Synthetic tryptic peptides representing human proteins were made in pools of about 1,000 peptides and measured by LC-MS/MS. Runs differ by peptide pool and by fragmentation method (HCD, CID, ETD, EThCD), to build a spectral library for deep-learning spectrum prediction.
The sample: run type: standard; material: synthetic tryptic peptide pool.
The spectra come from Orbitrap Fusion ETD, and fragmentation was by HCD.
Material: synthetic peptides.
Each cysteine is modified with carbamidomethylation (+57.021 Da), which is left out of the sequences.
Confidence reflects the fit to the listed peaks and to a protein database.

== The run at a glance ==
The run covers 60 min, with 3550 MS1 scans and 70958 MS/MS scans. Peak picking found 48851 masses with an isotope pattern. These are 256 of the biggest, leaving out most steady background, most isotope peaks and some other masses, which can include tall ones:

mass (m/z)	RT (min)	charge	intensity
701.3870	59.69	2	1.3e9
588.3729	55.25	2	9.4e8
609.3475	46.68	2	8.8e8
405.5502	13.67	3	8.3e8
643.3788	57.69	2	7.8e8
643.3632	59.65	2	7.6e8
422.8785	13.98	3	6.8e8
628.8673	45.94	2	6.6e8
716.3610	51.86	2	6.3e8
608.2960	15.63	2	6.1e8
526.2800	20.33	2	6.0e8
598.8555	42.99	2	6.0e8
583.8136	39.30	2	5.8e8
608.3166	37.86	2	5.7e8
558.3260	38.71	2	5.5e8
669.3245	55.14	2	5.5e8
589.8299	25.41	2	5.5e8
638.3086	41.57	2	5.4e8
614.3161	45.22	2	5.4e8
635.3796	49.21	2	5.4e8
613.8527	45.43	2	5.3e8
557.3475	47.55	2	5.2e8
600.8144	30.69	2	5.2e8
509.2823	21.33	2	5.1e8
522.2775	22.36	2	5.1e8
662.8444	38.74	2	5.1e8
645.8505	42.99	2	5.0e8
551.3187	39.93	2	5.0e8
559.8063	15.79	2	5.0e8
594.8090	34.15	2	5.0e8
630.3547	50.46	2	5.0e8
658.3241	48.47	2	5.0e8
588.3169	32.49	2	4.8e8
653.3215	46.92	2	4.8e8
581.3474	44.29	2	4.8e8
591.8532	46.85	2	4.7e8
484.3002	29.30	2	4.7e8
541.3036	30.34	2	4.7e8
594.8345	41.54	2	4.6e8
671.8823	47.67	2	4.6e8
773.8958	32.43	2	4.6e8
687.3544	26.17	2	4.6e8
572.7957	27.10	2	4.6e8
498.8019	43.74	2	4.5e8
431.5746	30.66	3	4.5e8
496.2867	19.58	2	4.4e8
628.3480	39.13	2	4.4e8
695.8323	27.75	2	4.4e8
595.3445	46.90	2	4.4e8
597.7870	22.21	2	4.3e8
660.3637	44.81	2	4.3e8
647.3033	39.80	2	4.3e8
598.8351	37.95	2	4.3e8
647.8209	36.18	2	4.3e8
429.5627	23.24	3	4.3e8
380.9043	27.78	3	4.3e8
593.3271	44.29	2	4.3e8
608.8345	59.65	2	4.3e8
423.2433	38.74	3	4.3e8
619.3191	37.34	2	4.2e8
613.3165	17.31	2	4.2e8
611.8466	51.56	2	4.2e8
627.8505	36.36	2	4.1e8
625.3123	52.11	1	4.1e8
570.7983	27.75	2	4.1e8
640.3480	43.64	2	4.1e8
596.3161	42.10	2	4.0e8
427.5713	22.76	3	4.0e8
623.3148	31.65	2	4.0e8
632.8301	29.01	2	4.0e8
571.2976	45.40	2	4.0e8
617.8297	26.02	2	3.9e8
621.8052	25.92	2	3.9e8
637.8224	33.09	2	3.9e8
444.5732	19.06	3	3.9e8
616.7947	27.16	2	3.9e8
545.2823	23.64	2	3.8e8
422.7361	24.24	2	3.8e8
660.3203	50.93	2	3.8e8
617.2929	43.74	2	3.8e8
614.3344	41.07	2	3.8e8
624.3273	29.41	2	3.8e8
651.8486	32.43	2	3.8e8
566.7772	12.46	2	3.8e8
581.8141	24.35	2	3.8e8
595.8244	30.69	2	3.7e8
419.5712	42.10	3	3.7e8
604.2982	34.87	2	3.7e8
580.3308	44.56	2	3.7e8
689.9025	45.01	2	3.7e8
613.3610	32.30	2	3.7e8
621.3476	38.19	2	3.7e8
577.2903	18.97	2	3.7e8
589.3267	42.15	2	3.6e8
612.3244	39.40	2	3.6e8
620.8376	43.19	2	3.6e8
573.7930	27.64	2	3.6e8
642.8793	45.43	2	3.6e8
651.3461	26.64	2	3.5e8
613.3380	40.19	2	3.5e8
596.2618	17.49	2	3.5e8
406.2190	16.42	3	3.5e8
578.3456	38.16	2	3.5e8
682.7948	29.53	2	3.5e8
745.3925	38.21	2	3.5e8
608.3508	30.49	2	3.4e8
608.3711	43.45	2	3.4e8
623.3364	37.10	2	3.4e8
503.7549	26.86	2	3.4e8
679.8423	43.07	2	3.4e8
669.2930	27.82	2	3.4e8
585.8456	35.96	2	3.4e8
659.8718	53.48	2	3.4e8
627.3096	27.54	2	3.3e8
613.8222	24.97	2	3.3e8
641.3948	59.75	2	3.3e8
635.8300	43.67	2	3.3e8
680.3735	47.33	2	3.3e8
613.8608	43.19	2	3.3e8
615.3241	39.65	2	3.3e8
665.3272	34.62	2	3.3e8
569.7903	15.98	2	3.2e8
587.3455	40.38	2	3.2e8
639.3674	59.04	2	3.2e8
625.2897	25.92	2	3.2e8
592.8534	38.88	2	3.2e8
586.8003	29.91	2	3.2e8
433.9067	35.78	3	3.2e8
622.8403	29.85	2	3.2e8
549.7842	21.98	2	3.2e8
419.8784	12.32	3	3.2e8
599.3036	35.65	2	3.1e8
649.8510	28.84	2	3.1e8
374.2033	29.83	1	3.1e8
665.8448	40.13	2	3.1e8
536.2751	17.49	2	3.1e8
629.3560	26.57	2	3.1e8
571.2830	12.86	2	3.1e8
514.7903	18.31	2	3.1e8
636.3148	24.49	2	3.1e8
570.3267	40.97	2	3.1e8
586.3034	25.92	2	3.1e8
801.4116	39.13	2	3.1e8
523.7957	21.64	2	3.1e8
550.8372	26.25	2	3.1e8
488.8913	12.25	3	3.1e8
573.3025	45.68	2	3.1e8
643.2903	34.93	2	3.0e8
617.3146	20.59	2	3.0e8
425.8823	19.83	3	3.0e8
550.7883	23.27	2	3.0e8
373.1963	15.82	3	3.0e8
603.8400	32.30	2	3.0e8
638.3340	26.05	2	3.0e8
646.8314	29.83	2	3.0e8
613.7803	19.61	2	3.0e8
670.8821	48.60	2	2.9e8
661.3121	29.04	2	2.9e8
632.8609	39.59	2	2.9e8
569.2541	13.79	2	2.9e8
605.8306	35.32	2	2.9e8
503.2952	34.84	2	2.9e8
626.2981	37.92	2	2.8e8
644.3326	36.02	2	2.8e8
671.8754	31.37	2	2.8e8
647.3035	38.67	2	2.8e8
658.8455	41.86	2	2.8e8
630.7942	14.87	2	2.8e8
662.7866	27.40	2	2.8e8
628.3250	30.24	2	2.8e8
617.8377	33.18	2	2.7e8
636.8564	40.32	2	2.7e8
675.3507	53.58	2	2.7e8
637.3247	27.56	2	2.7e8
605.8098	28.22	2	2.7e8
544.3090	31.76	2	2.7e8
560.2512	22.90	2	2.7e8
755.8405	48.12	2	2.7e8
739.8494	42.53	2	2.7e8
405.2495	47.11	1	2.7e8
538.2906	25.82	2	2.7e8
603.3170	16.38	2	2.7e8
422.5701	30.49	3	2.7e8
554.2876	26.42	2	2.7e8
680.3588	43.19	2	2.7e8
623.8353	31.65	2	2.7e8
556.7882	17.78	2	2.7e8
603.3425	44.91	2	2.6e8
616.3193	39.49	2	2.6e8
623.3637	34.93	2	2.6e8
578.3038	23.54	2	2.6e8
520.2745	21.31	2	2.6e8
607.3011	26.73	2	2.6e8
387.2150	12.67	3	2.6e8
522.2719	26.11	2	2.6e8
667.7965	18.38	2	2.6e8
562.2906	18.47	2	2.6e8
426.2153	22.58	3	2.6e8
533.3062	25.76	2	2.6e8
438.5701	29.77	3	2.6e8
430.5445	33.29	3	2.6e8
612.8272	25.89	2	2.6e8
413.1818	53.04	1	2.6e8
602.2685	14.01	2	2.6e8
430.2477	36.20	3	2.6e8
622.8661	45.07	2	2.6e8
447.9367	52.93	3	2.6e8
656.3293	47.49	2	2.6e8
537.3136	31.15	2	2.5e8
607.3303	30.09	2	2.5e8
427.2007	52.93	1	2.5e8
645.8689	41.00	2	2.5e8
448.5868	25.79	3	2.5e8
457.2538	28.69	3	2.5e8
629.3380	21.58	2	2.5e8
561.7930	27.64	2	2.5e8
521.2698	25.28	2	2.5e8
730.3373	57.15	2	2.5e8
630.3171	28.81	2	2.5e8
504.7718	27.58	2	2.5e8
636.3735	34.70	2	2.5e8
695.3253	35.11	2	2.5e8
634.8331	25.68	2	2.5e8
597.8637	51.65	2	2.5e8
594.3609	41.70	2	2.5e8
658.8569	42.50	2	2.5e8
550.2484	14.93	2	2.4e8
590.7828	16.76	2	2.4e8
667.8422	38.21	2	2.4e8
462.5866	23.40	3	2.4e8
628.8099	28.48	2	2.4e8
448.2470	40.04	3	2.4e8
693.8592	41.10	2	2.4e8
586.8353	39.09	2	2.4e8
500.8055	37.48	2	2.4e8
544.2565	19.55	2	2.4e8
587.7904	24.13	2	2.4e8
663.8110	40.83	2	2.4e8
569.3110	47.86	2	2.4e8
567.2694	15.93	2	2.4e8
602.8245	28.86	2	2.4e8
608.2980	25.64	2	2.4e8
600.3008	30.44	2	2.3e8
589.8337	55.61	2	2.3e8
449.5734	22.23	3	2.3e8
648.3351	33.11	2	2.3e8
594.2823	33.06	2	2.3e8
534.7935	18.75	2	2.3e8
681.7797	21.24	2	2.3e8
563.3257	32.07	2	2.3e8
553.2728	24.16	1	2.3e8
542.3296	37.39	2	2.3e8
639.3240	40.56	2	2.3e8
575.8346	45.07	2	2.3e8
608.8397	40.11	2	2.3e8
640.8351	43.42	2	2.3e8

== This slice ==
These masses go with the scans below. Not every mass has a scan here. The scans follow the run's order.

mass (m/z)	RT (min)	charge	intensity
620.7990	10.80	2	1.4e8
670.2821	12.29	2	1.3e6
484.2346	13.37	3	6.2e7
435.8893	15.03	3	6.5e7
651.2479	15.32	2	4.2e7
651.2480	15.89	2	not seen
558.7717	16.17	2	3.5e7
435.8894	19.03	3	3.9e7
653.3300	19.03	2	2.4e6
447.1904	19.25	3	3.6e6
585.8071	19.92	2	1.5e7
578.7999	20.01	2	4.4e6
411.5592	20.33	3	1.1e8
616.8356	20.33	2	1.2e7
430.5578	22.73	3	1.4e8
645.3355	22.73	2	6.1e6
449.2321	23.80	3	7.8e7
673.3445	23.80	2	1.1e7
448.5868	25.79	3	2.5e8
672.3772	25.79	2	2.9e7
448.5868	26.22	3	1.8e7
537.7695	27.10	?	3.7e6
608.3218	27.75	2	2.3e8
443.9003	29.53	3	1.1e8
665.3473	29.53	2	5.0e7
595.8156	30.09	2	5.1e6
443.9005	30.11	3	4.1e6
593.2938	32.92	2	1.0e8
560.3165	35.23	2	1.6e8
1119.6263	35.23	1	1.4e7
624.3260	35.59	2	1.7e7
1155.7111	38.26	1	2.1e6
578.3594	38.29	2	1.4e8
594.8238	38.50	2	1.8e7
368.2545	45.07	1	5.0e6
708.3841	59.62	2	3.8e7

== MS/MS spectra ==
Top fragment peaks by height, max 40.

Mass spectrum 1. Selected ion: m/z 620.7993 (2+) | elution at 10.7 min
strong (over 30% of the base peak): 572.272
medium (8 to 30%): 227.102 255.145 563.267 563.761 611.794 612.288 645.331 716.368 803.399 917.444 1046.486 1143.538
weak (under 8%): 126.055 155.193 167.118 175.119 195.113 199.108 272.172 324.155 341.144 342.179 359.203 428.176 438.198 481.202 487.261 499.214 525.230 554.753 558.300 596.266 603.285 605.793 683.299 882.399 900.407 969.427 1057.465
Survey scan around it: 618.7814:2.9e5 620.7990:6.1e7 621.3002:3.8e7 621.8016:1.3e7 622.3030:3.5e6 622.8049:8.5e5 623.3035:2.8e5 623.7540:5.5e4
Candidate: PPENSASAQSPR
Probability correct: 99%
Peak assignments: 572.272 is y11++, 917.444 is y9+, 612.288 is parent-NH3++, 1143.538 is y11+, 645.331 is y6+, 1046.486 is y10+, 611.794 is parent-H2O++, 803.399 is y8+, 716.368 is y7+, 563.761 is y11-NH3++, 227.102 is int(PE), 563.267 is y11-H2O++, 255.145 is y2-NH3+, 558.300 is y5+, 324.155 is b3+, 359.203 is y3+, 199.108 is int(PE-CO), 341.144 is int(PEN), 272.172 is y2+, 195.113 is b2+, 487.261 is y4+, 438.198 is b4+, 969.427 is b10+, 525.230 is b5+, 428.176 is int(PENS), 882.399 is b9+, 175.119 is y1+, 596.266 is b6+, 342.179 is y3-NH3+, 499.214 is int(PENSA), 167.118 is a2+, 683.299 is b7+

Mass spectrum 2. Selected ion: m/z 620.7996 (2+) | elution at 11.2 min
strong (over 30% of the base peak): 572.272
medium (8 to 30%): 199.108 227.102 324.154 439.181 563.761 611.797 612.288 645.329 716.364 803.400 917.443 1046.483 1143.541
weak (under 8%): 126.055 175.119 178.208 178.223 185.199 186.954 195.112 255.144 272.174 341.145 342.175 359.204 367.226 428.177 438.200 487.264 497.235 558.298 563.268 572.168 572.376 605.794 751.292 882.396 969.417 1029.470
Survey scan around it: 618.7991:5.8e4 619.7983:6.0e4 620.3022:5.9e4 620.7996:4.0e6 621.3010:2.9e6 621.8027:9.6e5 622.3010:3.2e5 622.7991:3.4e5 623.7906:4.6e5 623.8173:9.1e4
The same precursor as scan 1 and at about the same time. The peaks in common include that scan's y5+, y6+, y7+, y8+, y9+, y10+, y11+ and y11++.
Candidate: PPENSASAQSPR
Probability correct: 99%
Peak assignments: 572.272 is y11++, 917.443 is y9+, 1143.541 is y11+, 612.288 is parent-NH3++, 803.400 is y8+, 645.329 is y6+, 1046.483 is y10+, 716.364 is y7+, 227.102 is int(PE), 611.797 is parent-H2O++, 563.761 is y11-NH3++, 324.154 is b3+, 199.108 is int(PE-CO), 255.144 is y2-NH3+, 558.298 is y5+, 341.145 is int(PEN), 563.268 is y11-H2O++, 359.204 is y3+, 195.112 is b2+, 272.174 is y2+, 969.417 is b10+, 1029.470 is y10-NH3+, 882.396 is b9+, 487.264 is y4+, 342.175 is y3-NH3+, 438.200 is b4+, 428.177 is int(PENS), 175.119 is y1+

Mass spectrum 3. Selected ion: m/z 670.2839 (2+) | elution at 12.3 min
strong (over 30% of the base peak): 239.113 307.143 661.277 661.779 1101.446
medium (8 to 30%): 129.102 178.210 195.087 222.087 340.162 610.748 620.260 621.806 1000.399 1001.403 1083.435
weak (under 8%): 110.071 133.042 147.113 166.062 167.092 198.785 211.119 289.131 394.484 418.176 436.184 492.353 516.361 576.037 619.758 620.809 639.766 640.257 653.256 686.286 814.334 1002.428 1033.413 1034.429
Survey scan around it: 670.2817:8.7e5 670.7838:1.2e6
Candidate: THTGEQSYECK
Probability correct: 99%
Peak assignments: 239.113 is b2+, 661.779 is parent-NH3++, 1101.446 is y9+, 661.277 is parent-H2O++, 307.143 is y2+, 1001.403 is y8+ M+1, 1000.399 is y8+, 340.162 is b3+, 610.748 is y10-H2O++, 1083.435 is y9-H2O+, 129.102 is y1-H2O+, 619.758 is y10++, 211.119 is a2+, 686.286 is y5+, 110.071 is immonium H, 418.176 is y3-H2O+, 147.113 is y1+, 1033.413 is b9+, 814.334 is y6+, 289.131 is y2-H2O+, 436.184 is y3+, 133.042 is immonium C(cam)

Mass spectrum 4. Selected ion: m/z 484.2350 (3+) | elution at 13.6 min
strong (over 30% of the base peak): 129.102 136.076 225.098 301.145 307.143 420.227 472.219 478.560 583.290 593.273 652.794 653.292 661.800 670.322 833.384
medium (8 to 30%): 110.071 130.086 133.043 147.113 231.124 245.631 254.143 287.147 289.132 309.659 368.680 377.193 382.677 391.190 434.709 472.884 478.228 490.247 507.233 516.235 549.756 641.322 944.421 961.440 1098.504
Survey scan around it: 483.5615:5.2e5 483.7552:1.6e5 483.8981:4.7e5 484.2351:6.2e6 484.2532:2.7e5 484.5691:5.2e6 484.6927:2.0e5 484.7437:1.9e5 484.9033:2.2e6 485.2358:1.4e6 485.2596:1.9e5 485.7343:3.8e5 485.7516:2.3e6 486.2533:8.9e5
Candidate: KHSHQYSYLCK
Probability correct: 99%
Peak assignments: 129.102 is y1-H2O+, 661.800 is y10++, 307.143 is y2+, 670.322 is y5+, 478.560 is parent-NH3+++, 833.384 is y6+, 301.145 is b5-NH3++, 653.292 is y5-NH3+, 225.098 is int(HS), 593.273 is y9++, 136.076 is immonium Y, 472.219 is y7-H2O++, 583.290 is y4+, 420.227 is y3+, 652.794 is b10++, 147.113 is y1+, 309.659 is b5++, 490.247 is b4+, 110.071 is immonium H, 133.043 is immonium C(cam), 516.235 is b8++, 245.631 is b4++, 130.086 is y1-NH3+, 391.190 is b6++, 549.756 is y8++, 382.677 is b6-NH3++, 961.440 is y7+, 507.233 is b8-H2O++, 478.228 is parent-H2O+++, 1098.504 is y8+, 944.421 is y7-NH3+, 289.132 is y2-H2O+, 434.709 is b7++

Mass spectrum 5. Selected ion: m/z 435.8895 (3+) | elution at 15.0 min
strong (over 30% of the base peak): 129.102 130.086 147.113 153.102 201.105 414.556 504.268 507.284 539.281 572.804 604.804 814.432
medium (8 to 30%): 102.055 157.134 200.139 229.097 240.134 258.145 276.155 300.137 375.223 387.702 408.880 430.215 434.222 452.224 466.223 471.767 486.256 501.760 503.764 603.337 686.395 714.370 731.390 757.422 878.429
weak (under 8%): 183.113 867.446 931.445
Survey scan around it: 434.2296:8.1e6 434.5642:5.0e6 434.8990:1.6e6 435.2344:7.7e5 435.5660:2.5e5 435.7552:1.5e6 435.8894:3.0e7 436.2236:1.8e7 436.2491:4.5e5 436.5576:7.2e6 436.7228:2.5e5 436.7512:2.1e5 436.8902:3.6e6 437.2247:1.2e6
Candidate: PMAKM[+15.9949]QVEVEK
Probability correct: 99%
Peak assignments: 414.556 is parent-CH4SO+++, 129.102 is y1-H2O+, 539.281 is y9++, 572.804 is y10-CH4SO++, 604.804 is y10++, 201.105 is a2+, 147.113 is y1+, 507.284 is y9-CH4SO++, 504.268 is y4+, 814.432 is y7-CH4SO+, 130.086 is y1-NH3+, 503.764 is y8++, 200.139 is int(AK), 276.155 is y2+, 258.145 is y2-H2O+, 375.223 is y3+, 878.429 is y7+, 603.337 is y5+, 471.767 is y8-CH4SO++, 731.390 is y6+, 229.097 is b2+, 486.256 is y4-H2O+, 466.223 is b8++, 102.055 is immonium E, 300.137 is b3+, 714.370 is y6-NH3+, 430.215 is parent-NH3+++, 867.446 is b8-CH4SO+, 931.445 is b8+

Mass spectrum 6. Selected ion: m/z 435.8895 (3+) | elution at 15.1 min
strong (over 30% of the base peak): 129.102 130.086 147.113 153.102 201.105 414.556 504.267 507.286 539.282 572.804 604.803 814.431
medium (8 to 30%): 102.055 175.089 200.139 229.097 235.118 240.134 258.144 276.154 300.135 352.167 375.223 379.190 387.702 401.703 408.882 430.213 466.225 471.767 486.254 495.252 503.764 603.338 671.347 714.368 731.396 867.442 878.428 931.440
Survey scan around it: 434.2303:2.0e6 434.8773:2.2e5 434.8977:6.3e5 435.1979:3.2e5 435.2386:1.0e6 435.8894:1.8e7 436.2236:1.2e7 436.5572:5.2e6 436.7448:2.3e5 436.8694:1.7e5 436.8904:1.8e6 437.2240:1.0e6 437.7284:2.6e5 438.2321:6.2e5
Same precursor as scan 5 and at about the same time. The peaks in common include scan 5's y3+, y4+, y5+, y6+, y7+, y8++, y9++ and y10++.
Candidate: PMAKM[+15.9949]QVEVEK
Probability correct: 99%
Peak assignments: 129.102 is y1-H2O+, 414.556 is parent-CH4SO+++, 572.804 is y10-CH4SO++, 604.803 is y10++, 539.282 is y9++, 147.113 is y1+, 201.105 is a2+, 504.267 is y4+, 507.286 is y9-CH4SO++, 130.086 is y1-NH3+, 814.431 is y7-CH4SO+, 603.338 is y5+, 200.139 is int(AK), 503.764 is y8++, 276.154 is y2+, 878.428 is y7+, 258.144 is y2-H2O+, 375.223 is y3+, 471.767 is y8-CH4SO++, 731.396 is y6+, 229.097 is b2+, 486.254 is y4-H2O+, 102.055 is immonium E, 466.225 is b8++, 352.167 is b6++, 714.368 is y6-NH3+, 300.135 is b3+, 430.213 is parent-NH3+++, 867.442 is b8-CH4SO+, 495.252 is y8-NH3++, 931.440 is b8+, 401.703 is b7++

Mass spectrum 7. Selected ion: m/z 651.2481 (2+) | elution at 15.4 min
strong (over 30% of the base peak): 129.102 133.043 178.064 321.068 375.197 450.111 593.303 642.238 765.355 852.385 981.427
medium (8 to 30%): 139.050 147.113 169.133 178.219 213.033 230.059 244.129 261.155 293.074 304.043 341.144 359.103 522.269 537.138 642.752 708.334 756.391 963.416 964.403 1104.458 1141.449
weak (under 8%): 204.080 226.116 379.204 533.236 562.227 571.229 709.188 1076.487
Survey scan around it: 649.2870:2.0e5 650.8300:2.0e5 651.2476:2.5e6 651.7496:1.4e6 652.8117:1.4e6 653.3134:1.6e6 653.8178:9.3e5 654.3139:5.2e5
Candidate: CCESGDAFNNK
Probability correct: 99%
Peak assignments: 852.385 is y8+, 981.427 is y9+, 321.068 is b2+, 765.355 is y7+, 375.197 is y3+, 642.238 is parent-H2O++, 593.303 is y5+, 450.111 is b3+, 133.043 is a1+, 129.102 is y1-H2O+, 261.155 is y2+, 963.416 is y9-H2O+, 147.113 is y1+, 522.269 is y4+, 964.403 is y9-NH3+, 708.334 is y6+, 1141.449 is y10+, 537.138 is b4+, 244.129 is y2-NH3+, 293.074 is a2+, 709.188 is b6+, 562.227 is y10-H2O++, 571.229 is y10++

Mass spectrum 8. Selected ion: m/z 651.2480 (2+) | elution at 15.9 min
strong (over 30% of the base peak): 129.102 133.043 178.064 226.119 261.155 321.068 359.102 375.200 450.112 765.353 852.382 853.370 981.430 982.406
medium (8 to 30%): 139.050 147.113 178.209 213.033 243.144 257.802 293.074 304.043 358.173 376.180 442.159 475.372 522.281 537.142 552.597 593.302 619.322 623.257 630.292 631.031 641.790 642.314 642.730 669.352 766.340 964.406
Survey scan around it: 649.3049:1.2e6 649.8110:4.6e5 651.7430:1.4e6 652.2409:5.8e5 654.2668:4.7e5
The same precursor as scan 7 and at about the same time. Recurring here: scan 7's b4+, y1+, y2+, y3+, y5+, y7+, y8+ and y9+.
Candidate: CCESGDAFNNK
Probability correct: 99%
Peak assignments: 321.068 is b2+, 981.430 is y9+, 261.155 is y2+, 852.382 is y8+, 129.102 is y1-H2O+, 853.370 is y8+ M+1, 765.353 is y7+, 450.112 is b3+, 133.043 is a1+, 375.200 is y3+, 147.113 is y1+, 593.302 is y5+, 964.406 is y9-NH3+, 358.173 is y3-NH3+, 642.730 is parent-NH3++, 537.142 is b4+, 243.144 is y2-H2O+, 293.074 is a2+

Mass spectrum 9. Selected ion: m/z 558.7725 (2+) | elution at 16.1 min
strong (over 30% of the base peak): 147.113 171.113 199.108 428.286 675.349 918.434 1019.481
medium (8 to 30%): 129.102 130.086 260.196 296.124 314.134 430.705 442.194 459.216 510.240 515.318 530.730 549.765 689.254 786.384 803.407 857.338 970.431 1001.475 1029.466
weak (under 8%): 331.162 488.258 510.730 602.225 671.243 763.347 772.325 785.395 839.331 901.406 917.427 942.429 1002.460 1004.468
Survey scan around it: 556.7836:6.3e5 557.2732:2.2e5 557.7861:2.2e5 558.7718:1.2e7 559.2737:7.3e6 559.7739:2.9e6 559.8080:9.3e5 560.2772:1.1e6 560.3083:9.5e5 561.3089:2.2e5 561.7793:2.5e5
Candidate: PTDQCSPALK
Probability correct: 99%
Peak assignments: 918.434 is y8+, 1019.481 is y9+, 171.113 is a2+, 428.286 is y4+, 199.108 is b2+, 675.349 is y6+, 147.113 is y1+, 803.407 is y7+, 857.338 is b8+, 515.318 is y5+, 549.765 is parent-H2O++, 314.134 is b3+, 129.102 is y1-H2O+, 260.196 is y2+, 786.384 is y7-NH3+, 442.194 is b4+, 510.240 is y9++, 689.254 is b6+, 130.086 is y1-NH3+, 296.124 is b3-H2O+, 970.431 is b9+, 1001.475 is y9-H2O+, 671.243 is b6-H2O+, 602.225 is b5+, 839.331 is b8-H2O+, 785.395 is y7-H2O+, 901.406 is y8-NH3+, 1002.460 is y9-NH3+, 942.429 is a9+

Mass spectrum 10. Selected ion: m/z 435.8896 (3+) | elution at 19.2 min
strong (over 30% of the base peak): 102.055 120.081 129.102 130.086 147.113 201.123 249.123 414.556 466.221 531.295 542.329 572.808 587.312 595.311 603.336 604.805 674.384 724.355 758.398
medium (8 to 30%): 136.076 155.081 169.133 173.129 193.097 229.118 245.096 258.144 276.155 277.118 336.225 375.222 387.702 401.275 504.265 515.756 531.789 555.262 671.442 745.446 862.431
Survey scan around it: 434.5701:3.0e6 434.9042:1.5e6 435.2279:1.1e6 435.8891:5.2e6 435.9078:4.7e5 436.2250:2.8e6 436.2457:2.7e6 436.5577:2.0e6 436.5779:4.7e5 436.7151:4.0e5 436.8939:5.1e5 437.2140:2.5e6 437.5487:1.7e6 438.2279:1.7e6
The same precursor as scan 5, but 4 min later. A modification may sit on another residue here, which would move the fragments between the two sites. Shared peaks include that scan's b8++, y1+, y2+, y3+, y4+, y5+ and y10++.
Candidate: PM[+15.9949]AKMQVEVEK
Probability correct: 99%
Peak assignments: 129.102 is y1-H2O+, 147.113 is y1+, 414.556 is parent-CH4SO+++, 130.086 is y1-NH3+, 604.805 is y10++, 572.808 is y10-CH4SO++, 466.221 is b8++, 603.336 is y5+, 102.055 is immonium E, 504.265 is y4+, 862.431 is y7+, 258.144 is y2-H2O+, 276.155 is y2+, 245.096 is b2+, 515.756 is b9++, 375.222 is y3+

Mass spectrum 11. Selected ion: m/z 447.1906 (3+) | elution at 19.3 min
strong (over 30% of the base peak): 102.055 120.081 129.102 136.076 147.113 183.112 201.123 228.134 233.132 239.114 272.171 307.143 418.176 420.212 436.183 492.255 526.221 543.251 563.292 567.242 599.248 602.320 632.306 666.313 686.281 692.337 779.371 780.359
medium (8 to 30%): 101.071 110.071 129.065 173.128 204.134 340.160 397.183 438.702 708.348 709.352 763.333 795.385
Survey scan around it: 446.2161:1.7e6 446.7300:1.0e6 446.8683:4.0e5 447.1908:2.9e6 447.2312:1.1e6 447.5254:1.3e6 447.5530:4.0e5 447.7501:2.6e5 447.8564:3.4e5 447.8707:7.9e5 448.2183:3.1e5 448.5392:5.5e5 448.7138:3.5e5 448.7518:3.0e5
The same neutral mass as scan 3, at another charge, but 7 min later. Shared peaks include scan 3's b2+, b3+, y1+, y2+, y3+ and y5+.
Candidate: THTGEQSYECK
Probability correct: 99%
Peak assignments: 136.076 is immonium Y, 129.102 is y1-H2O+, 307.143 is y2+, 239.114 is b2+, 686.281 is y5+, 418.176 is y3-H2O+, 599.248 is y4+, 526.221 is b5+, 436.183 is y3+, 147.113 is y1+, 102.055 is immonium E, 110.071 is immonium H, 340.160 is b3+, 397.183 is b4+, 101.071 is immonium Q

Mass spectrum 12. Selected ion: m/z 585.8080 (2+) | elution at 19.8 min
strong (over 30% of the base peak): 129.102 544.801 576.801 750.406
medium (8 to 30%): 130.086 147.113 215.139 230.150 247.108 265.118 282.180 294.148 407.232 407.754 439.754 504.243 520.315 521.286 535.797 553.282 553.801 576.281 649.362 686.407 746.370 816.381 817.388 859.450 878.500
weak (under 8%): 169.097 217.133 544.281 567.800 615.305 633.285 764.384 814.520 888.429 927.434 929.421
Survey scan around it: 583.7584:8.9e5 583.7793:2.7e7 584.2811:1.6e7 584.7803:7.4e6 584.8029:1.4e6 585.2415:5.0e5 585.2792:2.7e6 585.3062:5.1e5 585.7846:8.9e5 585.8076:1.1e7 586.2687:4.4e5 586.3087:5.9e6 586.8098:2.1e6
Candidate: EYKTEIIM[+15.9949]K
Probability correct: 99%
Peak assignments: 576.801 is parent-H2O++, 129.102 is y1-H2O+, 750.406 is y6+, 294.148 is y2+, 265.118 is a2+, 686.407 is y6-CH4SO+, 439.754 is y7++, 147.113 is y1+, 553.801 is parent-CH4SO++, 521.286 is y8++, 878.500 is y7+, 230.150 is y2-CH4SO+, 746.370 is b6-H2O+, 407.232 is y3+, 859.450 is b7-H2O+, 649.362 is y5+, 520.315 is y4+, 130.086 is y1-NH3+, 504.243 is b4-H2O+, 407.754 is y7-CH4SO++, 633.285 is b5-H2O+, 764.384 is b6+

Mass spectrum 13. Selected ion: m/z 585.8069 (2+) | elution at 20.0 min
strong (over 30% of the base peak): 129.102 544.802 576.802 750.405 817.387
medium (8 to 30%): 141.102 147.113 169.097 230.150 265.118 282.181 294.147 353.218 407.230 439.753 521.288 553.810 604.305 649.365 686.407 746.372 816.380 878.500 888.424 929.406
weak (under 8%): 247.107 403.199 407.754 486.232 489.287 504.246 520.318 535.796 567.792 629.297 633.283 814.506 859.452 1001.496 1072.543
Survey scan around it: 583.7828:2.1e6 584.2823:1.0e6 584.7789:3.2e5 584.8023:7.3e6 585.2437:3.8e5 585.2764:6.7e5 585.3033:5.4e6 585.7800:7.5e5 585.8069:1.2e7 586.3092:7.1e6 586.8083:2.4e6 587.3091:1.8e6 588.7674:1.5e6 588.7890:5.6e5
Same precursor as scan 12 and at about the same time. Shared peaks include scan 12's y1+, y2+, y3+, y4+, y6+, y7+, y7++ and y8++.
Candidate: EYKTEIIM[+15.9949]K
Probability correct: 99%
Peak assignments: 576.802 is parent-H2O++, 129.102 is y1-H2O+, 750.405 is y6+, 294.147 is y2+, 265.118 is a2+, 439.753 is y7++, 686.407 is y6-CH4SO+, 878.500 is y7+, 553.810 is parent-CH4SO++, 147.113 is y1+, 521.288 is y8++, 230.150 is y2-CH4SO+, 746.372 is b6-H2O+, 407.230 is y3+, 633.283 is b5-H2O+, 814.506 is y7-CH4SO+, 859.452 is b7-H2O+, 520.318 is y4+, 504.246 is b4-H2O+, 407.754 is y7-CH4SO++, 403.199 is b3-H2O+, 489.287 is y8-CH4SO++

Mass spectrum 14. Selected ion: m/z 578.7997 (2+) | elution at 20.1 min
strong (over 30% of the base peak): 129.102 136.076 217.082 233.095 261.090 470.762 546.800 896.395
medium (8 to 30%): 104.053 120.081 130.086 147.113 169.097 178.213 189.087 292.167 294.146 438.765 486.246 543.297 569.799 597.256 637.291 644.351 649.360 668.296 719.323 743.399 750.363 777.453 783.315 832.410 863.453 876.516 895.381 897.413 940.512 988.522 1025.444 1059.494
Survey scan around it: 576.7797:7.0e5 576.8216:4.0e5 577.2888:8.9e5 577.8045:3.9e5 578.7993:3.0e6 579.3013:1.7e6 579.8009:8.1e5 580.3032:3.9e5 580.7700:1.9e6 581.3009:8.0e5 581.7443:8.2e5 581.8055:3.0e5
Candidate: unidentified

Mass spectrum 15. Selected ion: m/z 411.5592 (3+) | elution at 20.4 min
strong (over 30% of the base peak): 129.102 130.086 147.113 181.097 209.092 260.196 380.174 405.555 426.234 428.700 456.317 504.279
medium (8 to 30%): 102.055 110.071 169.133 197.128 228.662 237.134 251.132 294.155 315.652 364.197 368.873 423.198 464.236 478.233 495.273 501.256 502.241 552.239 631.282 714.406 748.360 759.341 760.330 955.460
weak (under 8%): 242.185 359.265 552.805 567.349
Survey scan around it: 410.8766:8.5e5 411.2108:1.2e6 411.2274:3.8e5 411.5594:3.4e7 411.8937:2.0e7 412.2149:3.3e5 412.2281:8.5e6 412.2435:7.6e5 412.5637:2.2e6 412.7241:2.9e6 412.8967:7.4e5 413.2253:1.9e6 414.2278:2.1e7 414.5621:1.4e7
Candidate: QPGVHEEPVLK
Probability correct: 99%
Peak assignments: 428.700 is b8-H2O++, 405.555 is parent-H2O+++, 129.102 is y1-H2O+, 147.113 is y1+, 426.234 is y7++, 209.092 is b2-NH3+, 456.317 is y4+, 260.196 is y2+, 504.279 is y9++, 380.174 is b7-H2O++, 130.086 is y1-NH3+, 760.330 is b7-NH3+, 110.071 is immonium H, 714.406 is y6+, 759.341 is b7-H2O+, 364.197 is b4-H2O+, 251.132 is b5-H2O++, 315.652 is b6-H2O++, 169.133 is int(PV-CO), 501.256 is b5-H2O+, 228.662 is y4++, 631.282 is b6-NH3+, 478.233 is b9-H2O++, 197.128 is int(PV), 955.460 is b9-H2O+, 237.134 is int(VH), 502.241 is b5-NH3+, 102.055 is immonium E, 368.873 is y10+++, 495.273 is y9-H2O++, 423.198 is int(GVHE), 294.155 is int(GVH), 242.185 is y2-H2O+, 359.265 is y3+, 552.805 is y10++, 567.349 is y5-H2O+

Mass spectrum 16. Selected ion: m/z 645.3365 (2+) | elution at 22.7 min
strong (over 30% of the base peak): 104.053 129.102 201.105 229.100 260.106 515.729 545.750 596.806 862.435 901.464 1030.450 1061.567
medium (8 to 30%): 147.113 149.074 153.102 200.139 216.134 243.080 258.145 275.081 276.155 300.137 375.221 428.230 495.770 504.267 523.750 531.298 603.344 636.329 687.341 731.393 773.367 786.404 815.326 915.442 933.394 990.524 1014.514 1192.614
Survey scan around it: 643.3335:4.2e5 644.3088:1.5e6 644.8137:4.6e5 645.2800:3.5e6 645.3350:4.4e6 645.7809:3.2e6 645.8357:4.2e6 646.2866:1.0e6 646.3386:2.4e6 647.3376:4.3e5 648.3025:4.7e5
Against scan 5, the neutral mass is about 15.99 Da lighter. Shared peaks include scan 5's b2+, b3+, y1+, y2+, y3+, y4+, y5+ and y6+. Moved by the same mass, divided by the ion's charge: scan 5's b8+ to 915.442, y7+ to 862.435, y8++ to 495.770, y10++ to 596.806.
Candidate: PMAKMQVEVEK
Probability correct: 99%
Peak assignments: 1061.567 is y9+, 862.435 is y7+, 201.105 is a2+, 260.106 is int(MQ), 104.053 is immonium M, 129.102 is y1-H2O+, 596.806 is y10++, 229.100 is b2+, 990.524 is y8+, 147.113 is y1+, 300.137 is b3+, 276.155 is y2+, 915.442 is b8+, 375.221 is y3+, 258.145 is y2-H2O+, 786.404 is b7+, 1014.514 is b9+, 428.230 is b4+, 731.393 is y6+, 1192.614 is y10+, 200.139 is int(AK), 504.267 is y4+, 495.770 is y8++, 687.341 is b6+, 603.344 is y5+, 636.329 is parent-H2O++

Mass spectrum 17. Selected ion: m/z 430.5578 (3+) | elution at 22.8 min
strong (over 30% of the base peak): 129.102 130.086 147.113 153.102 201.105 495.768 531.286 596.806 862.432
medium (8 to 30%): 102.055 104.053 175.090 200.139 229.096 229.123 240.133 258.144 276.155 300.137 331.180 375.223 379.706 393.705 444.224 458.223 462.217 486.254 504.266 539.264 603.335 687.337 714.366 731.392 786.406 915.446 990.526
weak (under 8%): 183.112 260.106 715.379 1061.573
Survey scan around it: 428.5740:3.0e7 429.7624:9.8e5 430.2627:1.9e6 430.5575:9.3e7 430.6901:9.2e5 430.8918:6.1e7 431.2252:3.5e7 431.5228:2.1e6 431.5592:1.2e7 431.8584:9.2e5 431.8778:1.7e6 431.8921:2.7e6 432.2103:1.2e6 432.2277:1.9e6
The same neutral mass as scan 16, in a different charge state and at about the same time. The peaks in common include that scan's y4+, y5+, y6+, y7+, y8+, y8++, y9+ and y10++.
Candidate: PMAKMQVEVEK
Probability correct: 99%
Peak assignments: 129.102 is y1-H2O+, 862.432 is y7+, 596.806 is y10++, 531.286 is y9++, 495.768 is y8++, 201.105 is a2+, 147.113 is y1+, 130.086 is y1-NH3+, 603.335 is y5+, 504.266 is y4+, 258.144 is y2-H2O+, 200.139 is int(AK), 731.392 is y6+, 276.155 is y2+, 375.223 is y3+, 915.446 is b8+, 458.223 is b8++, 104.053 is immonium M, 990.526 is y8+, 714.366 is y6-NH3+, 102.055 is immonium E, 486.254 is y4-H2O+, 300.137 is b3+, 331.180 is int(MAK), 786.406 is b7+, 393.705 is b7++, 687.337 is b6+, 462.217 is int(MAKM), 1061.573 is y9+, 260.106 is int(MQ), 715.379 is y6-NH3+ M+1

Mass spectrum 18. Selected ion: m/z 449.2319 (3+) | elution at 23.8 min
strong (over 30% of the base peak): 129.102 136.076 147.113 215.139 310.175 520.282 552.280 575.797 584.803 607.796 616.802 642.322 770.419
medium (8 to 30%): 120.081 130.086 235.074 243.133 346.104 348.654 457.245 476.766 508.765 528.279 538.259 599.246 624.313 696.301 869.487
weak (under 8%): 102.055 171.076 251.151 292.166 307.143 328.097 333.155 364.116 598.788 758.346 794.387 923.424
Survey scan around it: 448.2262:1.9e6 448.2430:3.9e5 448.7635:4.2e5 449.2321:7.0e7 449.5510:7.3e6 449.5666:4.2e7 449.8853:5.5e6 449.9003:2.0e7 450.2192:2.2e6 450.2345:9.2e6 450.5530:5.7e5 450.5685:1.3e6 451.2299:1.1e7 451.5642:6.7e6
Candidate: LESM[+15.9949]VKNAFYK
Probability correct: 99%
Peak assignments: 552.280 is y9++, 616.802 is y10++, 520.282 is y9-CH4SO++, 215.139 is a2+, 607.796 is y10-H2O++, 584.803 is y10-CH4SO++, 129.102 is y1-H2O+, 147.113 is y1+, 310.175 is y2+, 136.076 is immonium Y, 770.419 is y6+, 642.322 is y5+, 869.487 is y7+, 130.086 is y1-NH3+, 243.133 is b2+, 120.081 is immonium F, 235.074 is int(SM[+15.9949]), 508.765 is y8++, 346.104 is int(ESM[+15.9949]-H2O), 457.245 is y3+, 476.766 is y8-CH4SO++, 528.279 is y4+, 364.116 is int(ESM[+15.9949]), 102.055 is immonium E, 333.155 is int(NAF), 292.166 is y2-H2O+

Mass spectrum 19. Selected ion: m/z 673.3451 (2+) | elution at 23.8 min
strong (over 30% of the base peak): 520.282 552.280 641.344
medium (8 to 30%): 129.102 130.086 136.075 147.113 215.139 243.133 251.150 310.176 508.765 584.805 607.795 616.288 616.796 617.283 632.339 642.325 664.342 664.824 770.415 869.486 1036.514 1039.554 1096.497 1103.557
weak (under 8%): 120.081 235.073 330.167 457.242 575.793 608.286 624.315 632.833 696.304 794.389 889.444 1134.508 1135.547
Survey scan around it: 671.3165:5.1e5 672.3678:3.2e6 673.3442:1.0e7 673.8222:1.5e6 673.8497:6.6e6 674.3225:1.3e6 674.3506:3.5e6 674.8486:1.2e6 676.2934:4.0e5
Same neutral mass as scan 18, in a different charge state and at about the same time. Shared peaks include that scan's y2+, y3+, y5+, y6+, y7+, y8++, y9++ and y10++.
Candidate: LESM[+15.9949]VKNAFYK
Probability correct: 99%
Peak assignments: 641.344 is parent-CH4SO++, 552.280 is y9++, 520.282 is y9-CH4SO++, 310.176 is y2+, 215.139 is a2+, 147.113 is y1+, 616.796 is y10++, 243.133 is b2+, 1039.554 is y9-CH4SO+, 770.415 is y6+, 129.102 is y1-H2O+, 869.486 is y7+, 1103.557 is y9+, 136.075 is immonium Y, 642.325 is y5+, 584.805 is y10-CH4SO++, 130.086 is y1-NH3+, 607.795 is y10-H2O++, 1036.514 is b9+, 664.824 is parent-NH3++, 664.342 is parent-H2O++, 508.765 is y8++, 457.242 is y3+, 608.286 is y10-NH3++, 120.081 is immonium F, 330.167 is b3+, 889.444 is b8+, 235.073 is int(SM[+15.9949])

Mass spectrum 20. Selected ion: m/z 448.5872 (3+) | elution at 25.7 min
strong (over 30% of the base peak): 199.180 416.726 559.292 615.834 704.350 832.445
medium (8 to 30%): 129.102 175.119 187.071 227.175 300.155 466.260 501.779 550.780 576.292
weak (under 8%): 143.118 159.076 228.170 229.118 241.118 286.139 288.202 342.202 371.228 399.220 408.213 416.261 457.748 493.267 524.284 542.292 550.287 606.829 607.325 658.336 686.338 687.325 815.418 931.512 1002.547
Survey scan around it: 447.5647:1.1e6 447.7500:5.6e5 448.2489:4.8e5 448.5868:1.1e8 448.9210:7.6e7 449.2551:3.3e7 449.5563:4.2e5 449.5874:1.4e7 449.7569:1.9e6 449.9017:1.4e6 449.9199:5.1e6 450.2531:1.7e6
Candidate: LLDAVKQCQIR
Probability correct: 99%
Peak assignments: 559.292 is y9++, 199.180 is a2+, 704.350 is y5+, 832.445 is y6+, 416.726 is y6++, 615.834 is y10++, 501.779 is y8++, 576.292 is y4+, 466.260 is y7++, 187.071 is int(DA), 550.780 is y9-NH3++, 227.175 is b2+, 300.155 is int(LDA), 175.119 is y1+, 408.213 is y6-NH3++, 931.512 is y7+, 228.170 is int(VK), 159.076 is int(DA-CO), 229.118 is int(LD), 687.325 is y5-NH3+, 286.139 is int(DAV), 416.261 is y3+, 550.287 is y9-H2O++, 815.418 is y6-NH3+, 288.202 is y2+, 607.325 is y10-NH3++, 342.202 is b3+, 399.220 is int(LDAV), 606.829 is y10-H2O++, 493.267 is y8-NH3++, 1002.547 is y8+, 457.748 is y7-NH3++

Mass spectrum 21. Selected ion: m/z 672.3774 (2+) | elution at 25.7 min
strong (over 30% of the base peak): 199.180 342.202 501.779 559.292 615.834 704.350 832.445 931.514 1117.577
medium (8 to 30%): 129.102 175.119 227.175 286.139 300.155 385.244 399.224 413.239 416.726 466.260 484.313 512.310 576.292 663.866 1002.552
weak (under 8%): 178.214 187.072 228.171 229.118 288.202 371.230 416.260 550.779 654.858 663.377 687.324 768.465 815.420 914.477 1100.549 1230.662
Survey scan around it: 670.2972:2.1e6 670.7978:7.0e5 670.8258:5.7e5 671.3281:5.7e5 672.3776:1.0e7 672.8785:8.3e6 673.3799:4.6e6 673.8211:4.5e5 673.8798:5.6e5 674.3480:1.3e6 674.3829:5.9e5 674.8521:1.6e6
The same neutral mass as scan 20, in a different charge state and at about the same time. Recurring here: that scan's y6+, y6++, y7+, y7++, y8+, y8++, y9++ and y10++.
Candidate: LLDAVKQCQIR
Probability correct: 99%
Peak assignments: 832.445 is y6+, 704.350 is y5+, 559.292 is y9++, 1117.577 is y9+, 615.834 is y10++, 199.180 is a2+, 342.202 is b3+, 931.514 is y7+, 501.779 is y8++, 413.239 is b4+, 576.292 is y4+, 1002.552 is y8+, 416.726 is y6++, 227.175 is b2+, 399.224 is int(LDAV), 663.866 is parent-NH3++, 175.119 is y1+, 300.155 is int(LDA), 385.244 is a4+, 466.260 is y7++, 286.139 is int(DAV), 484.313 is a5+, 512.310 is b5+, 663.377 is parent-H2O++, 550.779 is y9-NH3++, 416.260 is y3+, 687.324 is y5-NH3+, 1100.549 is y9-NH3+, 815.420 is y6-NH3+, 288.202 is y2+, 768.465 is b7+, 187.072 is int(DA), 228.171 is int(VK), 229.118 is int(LD), 1230.662 is y10+

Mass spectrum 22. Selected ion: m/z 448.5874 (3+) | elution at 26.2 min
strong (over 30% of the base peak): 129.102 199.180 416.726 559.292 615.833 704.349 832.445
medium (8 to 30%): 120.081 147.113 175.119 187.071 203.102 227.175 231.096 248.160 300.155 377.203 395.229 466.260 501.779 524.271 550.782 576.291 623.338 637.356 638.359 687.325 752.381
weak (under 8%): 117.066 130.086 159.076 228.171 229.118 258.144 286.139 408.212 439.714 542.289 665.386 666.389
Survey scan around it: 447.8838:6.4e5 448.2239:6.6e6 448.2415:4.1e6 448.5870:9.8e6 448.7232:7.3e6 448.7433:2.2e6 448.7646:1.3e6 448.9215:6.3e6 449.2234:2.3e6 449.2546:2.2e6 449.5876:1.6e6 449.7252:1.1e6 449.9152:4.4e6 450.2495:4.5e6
Same neutral mass as scan 21, in a different charge state and at about the same time. Shared peaks include scan 21's y4+, y5+, y6+, y6++, y7++, y8++, y9++ and y10++.
Candidate: LLDAVKQCQIR
Probability correct: 99%
Peak assignments: 559.292 is y9++, 199.180 is a2+, 704.349 is y5+, 832.445 is y6+, 416.726 is y6++, 615.833 is y10++, 576.291 is y4+, 501.779 is y8++, 466.260 is y7++, 187.071 is int(DA), 175.119 is y1+, 227.175 is b2+, 550.782 is y9-NH3++, 300.155 is int(LDA), 687.325 is y5-NH3+, 395.229 is b4-H2O+, 229.118 is int(LD), 159.076 is int(DA-CO), 408.212 is y6-NH3++, 228.171 is int(VK), 286.139 is int(DAV)

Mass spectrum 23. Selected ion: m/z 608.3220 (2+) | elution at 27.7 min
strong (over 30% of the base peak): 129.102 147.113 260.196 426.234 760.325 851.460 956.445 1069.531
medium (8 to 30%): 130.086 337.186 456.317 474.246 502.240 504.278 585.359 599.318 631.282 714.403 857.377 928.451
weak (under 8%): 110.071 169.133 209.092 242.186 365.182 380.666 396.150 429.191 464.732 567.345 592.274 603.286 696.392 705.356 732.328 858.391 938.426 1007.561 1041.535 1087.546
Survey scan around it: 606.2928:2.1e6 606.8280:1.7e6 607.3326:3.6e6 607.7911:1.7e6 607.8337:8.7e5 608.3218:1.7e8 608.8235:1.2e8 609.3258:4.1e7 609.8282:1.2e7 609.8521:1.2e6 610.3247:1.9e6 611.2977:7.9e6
Relative to scan 15, the neutral mass is about 17.03 Da lighter. Recurring here: scan 15's y1+, y2+, y4+, y6+, y7++ and y9++.
Candidate: [-17.0265]-QPGVHEEPVLK
Probability correct: 99%
Peak assignments: 956.445 is b9+, 760.325 is b7+, 147.113 is y1+, 260.196 is y2+, 129.102 is y1-H2O+, 1069.531 is b10+, 426.234 is y7++, 851.460 is y7+, 502.240 is b5+, 631.282 is b6+, 456.317 is y4+, 130.086 is y1-NH3+, 714.403 is y6+, 857.377 is b8+, 928.451 is a9+, 337.186 is a4+, 599.318 is parent-H2O++, 504.278 is y9++, 474.246 is a5+, 585.359 is y5+, 429.191 is b8++, 242.186 is y2-H2O+, 110.071 is immonium H, 1041.535 is a10+, 732.328 is a7+, 209.092 is b2+, 603.286 is a6+, 380.666 is b7++, 567.345 is y5-H2O+, 396.150 is int(HEE), 858.391 is b8+ M+1, 365.182 is b4+, 696.392 is y6-H2O+

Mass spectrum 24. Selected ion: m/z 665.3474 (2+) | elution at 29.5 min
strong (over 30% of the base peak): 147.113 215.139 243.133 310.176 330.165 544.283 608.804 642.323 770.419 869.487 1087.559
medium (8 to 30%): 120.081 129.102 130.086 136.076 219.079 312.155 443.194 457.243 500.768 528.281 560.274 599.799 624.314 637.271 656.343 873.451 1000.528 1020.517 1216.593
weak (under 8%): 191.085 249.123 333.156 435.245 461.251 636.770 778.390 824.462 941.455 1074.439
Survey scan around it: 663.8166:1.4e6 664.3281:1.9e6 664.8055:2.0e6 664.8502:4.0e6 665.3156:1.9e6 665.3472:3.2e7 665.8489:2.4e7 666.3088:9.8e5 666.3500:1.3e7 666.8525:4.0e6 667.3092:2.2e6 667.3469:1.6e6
Compared with scan 18, this peptide measures about 15.99 Da lighter. Shared peaks include scan 18's b2+, y1+, y2+, y3+, y4+, y5+, y6+ and y7+. Shifted by that mass, divided by the ion's charge: that scan's y8++ to 500.768, y9++ to 544.283, y10++ to 608.804.
Candidate: LESMVKNAFYK
Probability correct: 99%
Peak assignments: 544.283 is y9++, 215.139 is a2+, 1087.559 is y9+, 243.133 is b2+, 770.419 is y6+, 869.487 is y7+, 310.176 is y2+, 608.804 is y10++, 330.165 is b3+, 147.113 is y1+, 642.323 is y5+, 129.102 is y1-H2O+, 599.799 is y10-H2O++, 136.076 is immonium Y, 1000.528 is y8+, 312.155 is b3-H2O+, 656.343 is parent-H2O++, 130.086 is y1-NH3+, 1020.517 is b9+, 120.081 is immonium F, 219.079 is int(SM), 873.451 is b8+, 528.281 is y4+, 457.243 is y3+, 500.768 is y8++, 1216.593 is y10+, 443.194 is b4-H2O+, 560.274 is b5+, 435.245 is y7++, 191.085 is int(SM-CO), 333.156 is int(NAF), 461.251 is int(KNAF)

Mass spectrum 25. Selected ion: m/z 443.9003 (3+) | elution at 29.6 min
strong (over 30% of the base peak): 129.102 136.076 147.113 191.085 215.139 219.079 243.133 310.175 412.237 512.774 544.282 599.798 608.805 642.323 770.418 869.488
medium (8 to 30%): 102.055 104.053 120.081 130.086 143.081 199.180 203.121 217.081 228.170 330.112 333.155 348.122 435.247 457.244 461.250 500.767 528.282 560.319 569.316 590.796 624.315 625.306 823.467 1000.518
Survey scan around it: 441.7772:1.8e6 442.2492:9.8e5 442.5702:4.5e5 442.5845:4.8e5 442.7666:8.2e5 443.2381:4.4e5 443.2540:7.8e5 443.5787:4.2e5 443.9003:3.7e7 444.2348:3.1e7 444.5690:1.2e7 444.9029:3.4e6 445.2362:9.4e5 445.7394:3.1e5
Same neutral mass as scan 24, in a different charge state and at about the same time. Recurring here: scan 24's y5+, y6+, y7+, y7++, y8+, y8++, y9++ and y10++.
Candidate: LESMVKNAFYK
Probability correct: 99%
Peak assignments: 544.282 is y9++, 215.139 is a2+, 770.418 is y6+, 129.102 is y1-H2O+, 599.798 is y10-H2O++, 608.805 is y10++, 147.113 is y1+, 642.323 is y5+, 869.488 is y7+, 310.175 is y2+, 243.133 is b2+, 136.076 is immonium Y, 191.085 is int(SM-CO), 219.079 is int(SM), 130.086 is y1-NH3+, 435.247 is y7++, 120.081 is immonium F, 500.767 is y8++, 457.244 is y3+, 330.112 is int(ESM-H2O), 528.282 is y4+, 102.055 is immonium E, 104.053 is immonium M, 333.155 is int(NAF), 217.081 is int(ES), 348.122 is int(ESM), 461.250 is int(KNAF), 228.170 is int(VK), 1000.518 is y8+

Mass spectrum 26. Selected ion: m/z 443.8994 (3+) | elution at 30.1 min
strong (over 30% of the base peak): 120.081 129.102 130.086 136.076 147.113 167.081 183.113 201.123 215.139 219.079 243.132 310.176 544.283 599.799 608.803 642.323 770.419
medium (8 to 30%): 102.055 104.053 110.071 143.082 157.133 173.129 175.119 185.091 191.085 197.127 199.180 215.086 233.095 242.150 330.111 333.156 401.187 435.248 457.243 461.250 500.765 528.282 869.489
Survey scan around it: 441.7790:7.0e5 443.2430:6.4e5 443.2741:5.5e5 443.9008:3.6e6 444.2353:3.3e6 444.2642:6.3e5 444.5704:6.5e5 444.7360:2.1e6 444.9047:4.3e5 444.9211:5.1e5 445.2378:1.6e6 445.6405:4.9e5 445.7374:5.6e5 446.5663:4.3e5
The same precursor as scan 25. The peaks in common include scan 25's y4+, y5+, y6+, y7+, y7++, y8++, y9++ and y10++.
Candidate: LESMVKNAFYK
Probability correct: 99%
Peak assignments: 129.102 is y1-H2O+, 215.139 is a2+, 544.283 is y9++, 147.113 is y1+, 120.081 is immonium F, 310.176 is y2+, 136.076 is immonium Y, 770.419 is y6+, 642.323 is y5+, 599.799 is y10-H2O++, 243.132 is b2+, 608.803 is y10++, 219.079 is int(SM), 130.086 is y1-NH3+, 869.489 is y7+, 191.085 is int(SM-CO), 102.055 is immonium E, 435.248 is y7++, 528.282 is y4+, 457.243 is y3+, 500.765 is y8++, 333.156 is int(NAF), 461.250 is int(KNAF), 104.053 is immonium M

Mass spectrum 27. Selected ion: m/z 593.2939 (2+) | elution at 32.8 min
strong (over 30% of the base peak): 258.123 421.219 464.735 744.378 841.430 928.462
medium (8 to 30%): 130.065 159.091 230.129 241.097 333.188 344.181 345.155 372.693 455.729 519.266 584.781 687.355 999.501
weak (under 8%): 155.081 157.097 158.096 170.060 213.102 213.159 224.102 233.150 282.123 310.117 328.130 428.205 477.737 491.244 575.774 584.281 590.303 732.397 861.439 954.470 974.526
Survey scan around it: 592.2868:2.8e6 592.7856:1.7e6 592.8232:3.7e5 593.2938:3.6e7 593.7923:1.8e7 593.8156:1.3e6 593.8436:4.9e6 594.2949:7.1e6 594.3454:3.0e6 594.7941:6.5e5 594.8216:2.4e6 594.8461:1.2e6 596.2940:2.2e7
Candidate: WASPGPAWASR
Probability correct: 99%
Peak assignments: 841.430 is y8+, 928.462 is y9+, 421.219 is y8++, 464.735 is y9++, 258.123 is b2+, 744.378 is y7+, 345.155 is b3+, 687.355 is y6+, 159.091 is immonium W, 344.181 is y6++, 999.501 is y10+, 230.129 is a2+, 455.729 is y9-H2O++, 519.266 is y4+, 333.188 is y3+, 584.781 is parent-NH3++, 372.693 is y7++, 590.303 is y5+, 491.244 is y10-H2O++, 155.081 is int(PG)

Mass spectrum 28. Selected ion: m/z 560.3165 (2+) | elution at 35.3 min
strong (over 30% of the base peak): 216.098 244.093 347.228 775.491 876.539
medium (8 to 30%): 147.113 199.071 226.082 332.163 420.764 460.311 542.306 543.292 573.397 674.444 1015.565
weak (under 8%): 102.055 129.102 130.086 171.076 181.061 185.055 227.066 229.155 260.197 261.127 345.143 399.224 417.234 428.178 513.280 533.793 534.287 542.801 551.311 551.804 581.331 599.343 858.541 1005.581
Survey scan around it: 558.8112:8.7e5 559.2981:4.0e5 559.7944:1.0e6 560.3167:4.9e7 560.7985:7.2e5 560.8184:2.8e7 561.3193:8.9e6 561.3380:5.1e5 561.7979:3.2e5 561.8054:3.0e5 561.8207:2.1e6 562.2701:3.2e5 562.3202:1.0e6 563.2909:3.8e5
Candidate: NETTTLISLK
Probability correct: 99%
Peak assignments: 876.539 is y8+, 775.491 is y7+, 216.098 is a2+, 244.093 is b2+, 347.228 is y3+, 674.444 is y6+, 226.082 is b2-H2O+, 460.311 is y4+, 573.397 is y5+, 147.113 is y1+, 551.311 is parent-H2O++, 102.055 is immonium E, 345.143 is b3+, 260.197 is y2+, 1005.581 is y9+, 227.066 is b2-NH3+, 428.178 is b4-H2O+, 417.234 is int(TTTL), 129.102 is y1-H2O+, 551.804 is parent-NH3++, 130.086 is y1-NH3+

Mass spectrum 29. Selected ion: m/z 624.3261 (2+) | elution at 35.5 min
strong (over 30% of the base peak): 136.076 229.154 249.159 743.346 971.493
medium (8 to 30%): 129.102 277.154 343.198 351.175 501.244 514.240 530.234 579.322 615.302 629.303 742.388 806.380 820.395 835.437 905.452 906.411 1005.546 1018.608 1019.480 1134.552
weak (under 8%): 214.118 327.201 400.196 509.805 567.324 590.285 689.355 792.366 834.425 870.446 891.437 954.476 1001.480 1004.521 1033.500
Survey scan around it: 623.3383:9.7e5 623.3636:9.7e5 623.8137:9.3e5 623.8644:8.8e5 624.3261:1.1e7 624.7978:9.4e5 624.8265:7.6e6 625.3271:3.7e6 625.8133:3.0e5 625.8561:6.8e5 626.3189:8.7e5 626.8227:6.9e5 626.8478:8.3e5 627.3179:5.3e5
Candidate: LYTQYHVNPL
Probability correct: 99%
Peak assignments: 229.154 is y2+, 249.159 is a2+, 136.076 is immonium Y, 971.493 is y8+, 1019.480 is b8+, 277.154 is b2+, 530.234 is int(TQYH), 905.452 is b7+, 806.380 is b6+, 1134.552 is y9+, 742.388 is y6+, 501.244 is b8-H2O++, 579.322 is y5+, 514.240 is int(YHVN), 351.175 is int(HVN), 343.198 is y3+, 1001.480 is b8-H2O+, 954.476 is y8-NH3+, 214.118 is int(VN), 870.446 is y7+, 400.196 is int(YHV)

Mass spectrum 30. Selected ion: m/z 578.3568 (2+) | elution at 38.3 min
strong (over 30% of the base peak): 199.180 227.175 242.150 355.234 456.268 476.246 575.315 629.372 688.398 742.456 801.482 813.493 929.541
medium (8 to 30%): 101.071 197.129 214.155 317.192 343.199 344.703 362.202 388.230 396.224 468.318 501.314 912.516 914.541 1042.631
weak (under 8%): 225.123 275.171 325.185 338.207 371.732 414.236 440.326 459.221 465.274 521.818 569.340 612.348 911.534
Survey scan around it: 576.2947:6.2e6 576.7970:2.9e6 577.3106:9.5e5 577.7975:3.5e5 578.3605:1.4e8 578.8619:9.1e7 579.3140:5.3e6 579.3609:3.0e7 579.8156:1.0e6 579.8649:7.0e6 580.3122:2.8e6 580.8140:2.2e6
Candidate: ILQILVNSGAK
Probability correct: 99%
Peak assignments: 801.482 is y8+, 688.398 is y7+, 929.541 is y9+, 456.268 is y9-H2O++, 199.180 is a2+, 355.234 is b3+, 575.315 is y6+, 227.175 is b2+, 476.246 is y5+, 912.516 is y9-NH3+, 101.071 is immonium Q, 468.318 is b4+, 1042.631 is y10+, 362.202 is y4+, 344.703 is y7++, 338.207 is b3-NH3+, 465.274 is y9++, 275.171 is y3+, 911.534 is y9-H2O+, 459.221 is y5-NH3+, 521.818 is y10++, 440.326 is a4+
Another precursor seems to contribute: AGLTALQLAAAR, 2+, precursor 578.35. Ions: 242.150 is b3+, 317.192 is y3+, 343.199 is b4+, 388.230 is y4+, 414.236 is b5+, 501.314 is y5+, 629.372 is y6+, 742.456 is y7+, 813.493 is y8+, 914.541 is y9+

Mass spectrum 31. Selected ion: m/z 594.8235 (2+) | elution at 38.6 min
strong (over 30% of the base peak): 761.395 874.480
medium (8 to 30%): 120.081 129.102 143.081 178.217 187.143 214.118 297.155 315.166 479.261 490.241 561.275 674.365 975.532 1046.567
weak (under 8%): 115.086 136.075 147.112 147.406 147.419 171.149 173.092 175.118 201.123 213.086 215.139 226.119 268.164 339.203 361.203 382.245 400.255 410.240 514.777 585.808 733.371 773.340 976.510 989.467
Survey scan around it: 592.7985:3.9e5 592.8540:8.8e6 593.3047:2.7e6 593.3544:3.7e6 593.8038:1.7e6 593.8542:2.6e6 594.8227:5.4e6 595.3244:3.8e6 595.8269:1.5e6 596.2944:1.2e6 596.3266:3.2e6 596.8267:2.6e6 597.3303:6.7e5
Candidate: AAATISIAEWR
Probability correct: 99%
Peak assignments: 761.395 is y6+, 874.480 is y7+, 561.275 is y4+, 297.155 is b4-H2O+, 674.365 is y5+, 975.532 is y8+, 143.081 is b2+, 1046.567 is y9+, 187.143 is int(TI-CO), 315.166 is b4+, 490.241 is y3+, 479.261 is y8-H2O++, 214.118 is b3+, 215.139 is int(TI), 361.203 is y2+, 514.777 is y9-H2O++, 175.118 is y1+, 410.240 is b5-H2O+, 115.086 is a2+, 201.123 is int(IS), 173.092 is int(AT), 585.808 is parent-H2O++

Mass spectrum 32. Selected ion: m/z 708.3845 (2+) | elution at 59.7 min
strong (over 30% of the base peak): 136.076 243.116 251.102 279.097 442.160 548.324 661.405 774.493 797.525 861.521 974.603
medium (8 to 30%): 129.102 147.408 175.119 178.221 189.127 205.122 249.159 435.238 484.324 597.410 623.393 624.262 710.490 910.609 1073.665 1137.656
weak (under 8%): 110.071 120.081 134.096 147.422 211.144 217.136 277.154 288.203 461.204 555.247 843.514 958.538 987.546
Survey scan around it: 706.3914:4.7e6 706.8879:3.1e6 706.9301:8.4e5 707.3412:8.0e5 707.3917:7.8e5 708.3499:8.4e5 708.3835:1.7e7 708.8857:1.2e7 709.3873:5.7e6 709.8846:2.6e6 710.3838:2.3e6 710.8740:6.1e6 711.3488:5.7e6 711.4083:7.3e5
Candidate: DYYLSLLLM[+15.9949]LR
Probability correct: 99%
Peak assignments: 861.521 is y7+, 136.076 is immonium Y, 279.097 is b2+, 251.102 is a2+, 797.525 is y7-CH4SO+, 442.160 is b3+, 661.405 is y5+, 548.324 is y4+, 974.603 is y8+, 774.493 is y6+, 910.609 is y8-CH4SO+, 597.410 is y5-CH4SO+, 249.159 is int(YL-CO), 710.490 is y6-CH4SO+, 1073.665 is y9-CH4SO+, 435.238 is y3+, 175.119 is y1+, 484.324 is y4-CH4SO+, 624.262 is b5-H2O+, 277.154 is int(YL), 288.203 is y2+, 555.247 is b4+, 843.514 is y7-H2O+

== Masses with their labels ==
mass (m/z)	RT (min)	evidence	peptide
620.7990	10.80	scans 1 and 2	PPENSASAQSPR
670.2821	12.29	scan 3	THTGEQSYECK
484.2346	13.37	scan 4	KHSHQYSYLCK
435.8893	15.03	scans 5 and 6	PMAKM[+15.9949]QVEVEK
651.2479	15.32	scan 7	CCESGDAFNNK
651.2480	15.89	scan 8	CCESGDAFNNK
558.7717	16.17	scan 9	PTDQCSPALK
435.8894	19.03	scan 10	PM[+15.9949]AKMQVEVEK
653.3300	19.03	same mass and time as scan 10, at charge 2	PM[+15.9949]AKMQVEVEK
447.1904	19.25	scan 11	THTGEQSYECK
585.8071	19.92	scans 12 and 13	EYKTEIIM[+15.9949]K
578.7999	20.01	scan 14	unassigned
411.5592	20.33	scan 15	QPGVHEEPVLK
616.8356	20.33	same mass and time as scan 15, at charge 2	QPGVHEEPVLK
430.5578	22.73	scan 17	PMAKMQVEVEK
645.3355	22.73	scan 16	PMAKMQVEVEK
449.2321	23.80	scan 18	LESM[+15.9949]VKNAFYK
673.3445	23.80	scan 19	LESM[+15.9949]VKNAFYK
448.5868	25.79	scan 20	LLDAVKQCQIR
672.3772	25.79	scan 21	LLDAVKQCQIR
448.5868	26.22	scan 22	LLDAVKQCQIR
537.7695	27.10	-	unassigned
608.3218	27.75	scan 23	[-17.0265]-QPGVHEEPVLK
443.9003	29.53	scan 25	LESMVKNAFYK
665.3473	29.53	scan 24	LESMVKNAFYK
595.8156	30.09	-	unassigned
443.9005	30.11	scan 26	LESMVKNAFYK
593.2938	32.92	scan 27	WASPGPAWASR
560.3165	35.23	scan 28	NETTTLISLK
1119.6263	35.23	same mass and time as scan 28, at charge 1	NETTTLISLK
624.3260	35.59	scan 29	LYTQYHVNPL
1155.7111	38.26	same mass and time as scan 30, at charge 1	ILQILVNSGAK
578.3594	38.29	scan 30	ILQILVNSGAK
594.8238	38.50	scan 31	AAATISIAEWR
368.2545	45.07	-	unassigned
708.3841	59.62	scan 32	DYYLSLLLM[+15.9949]LR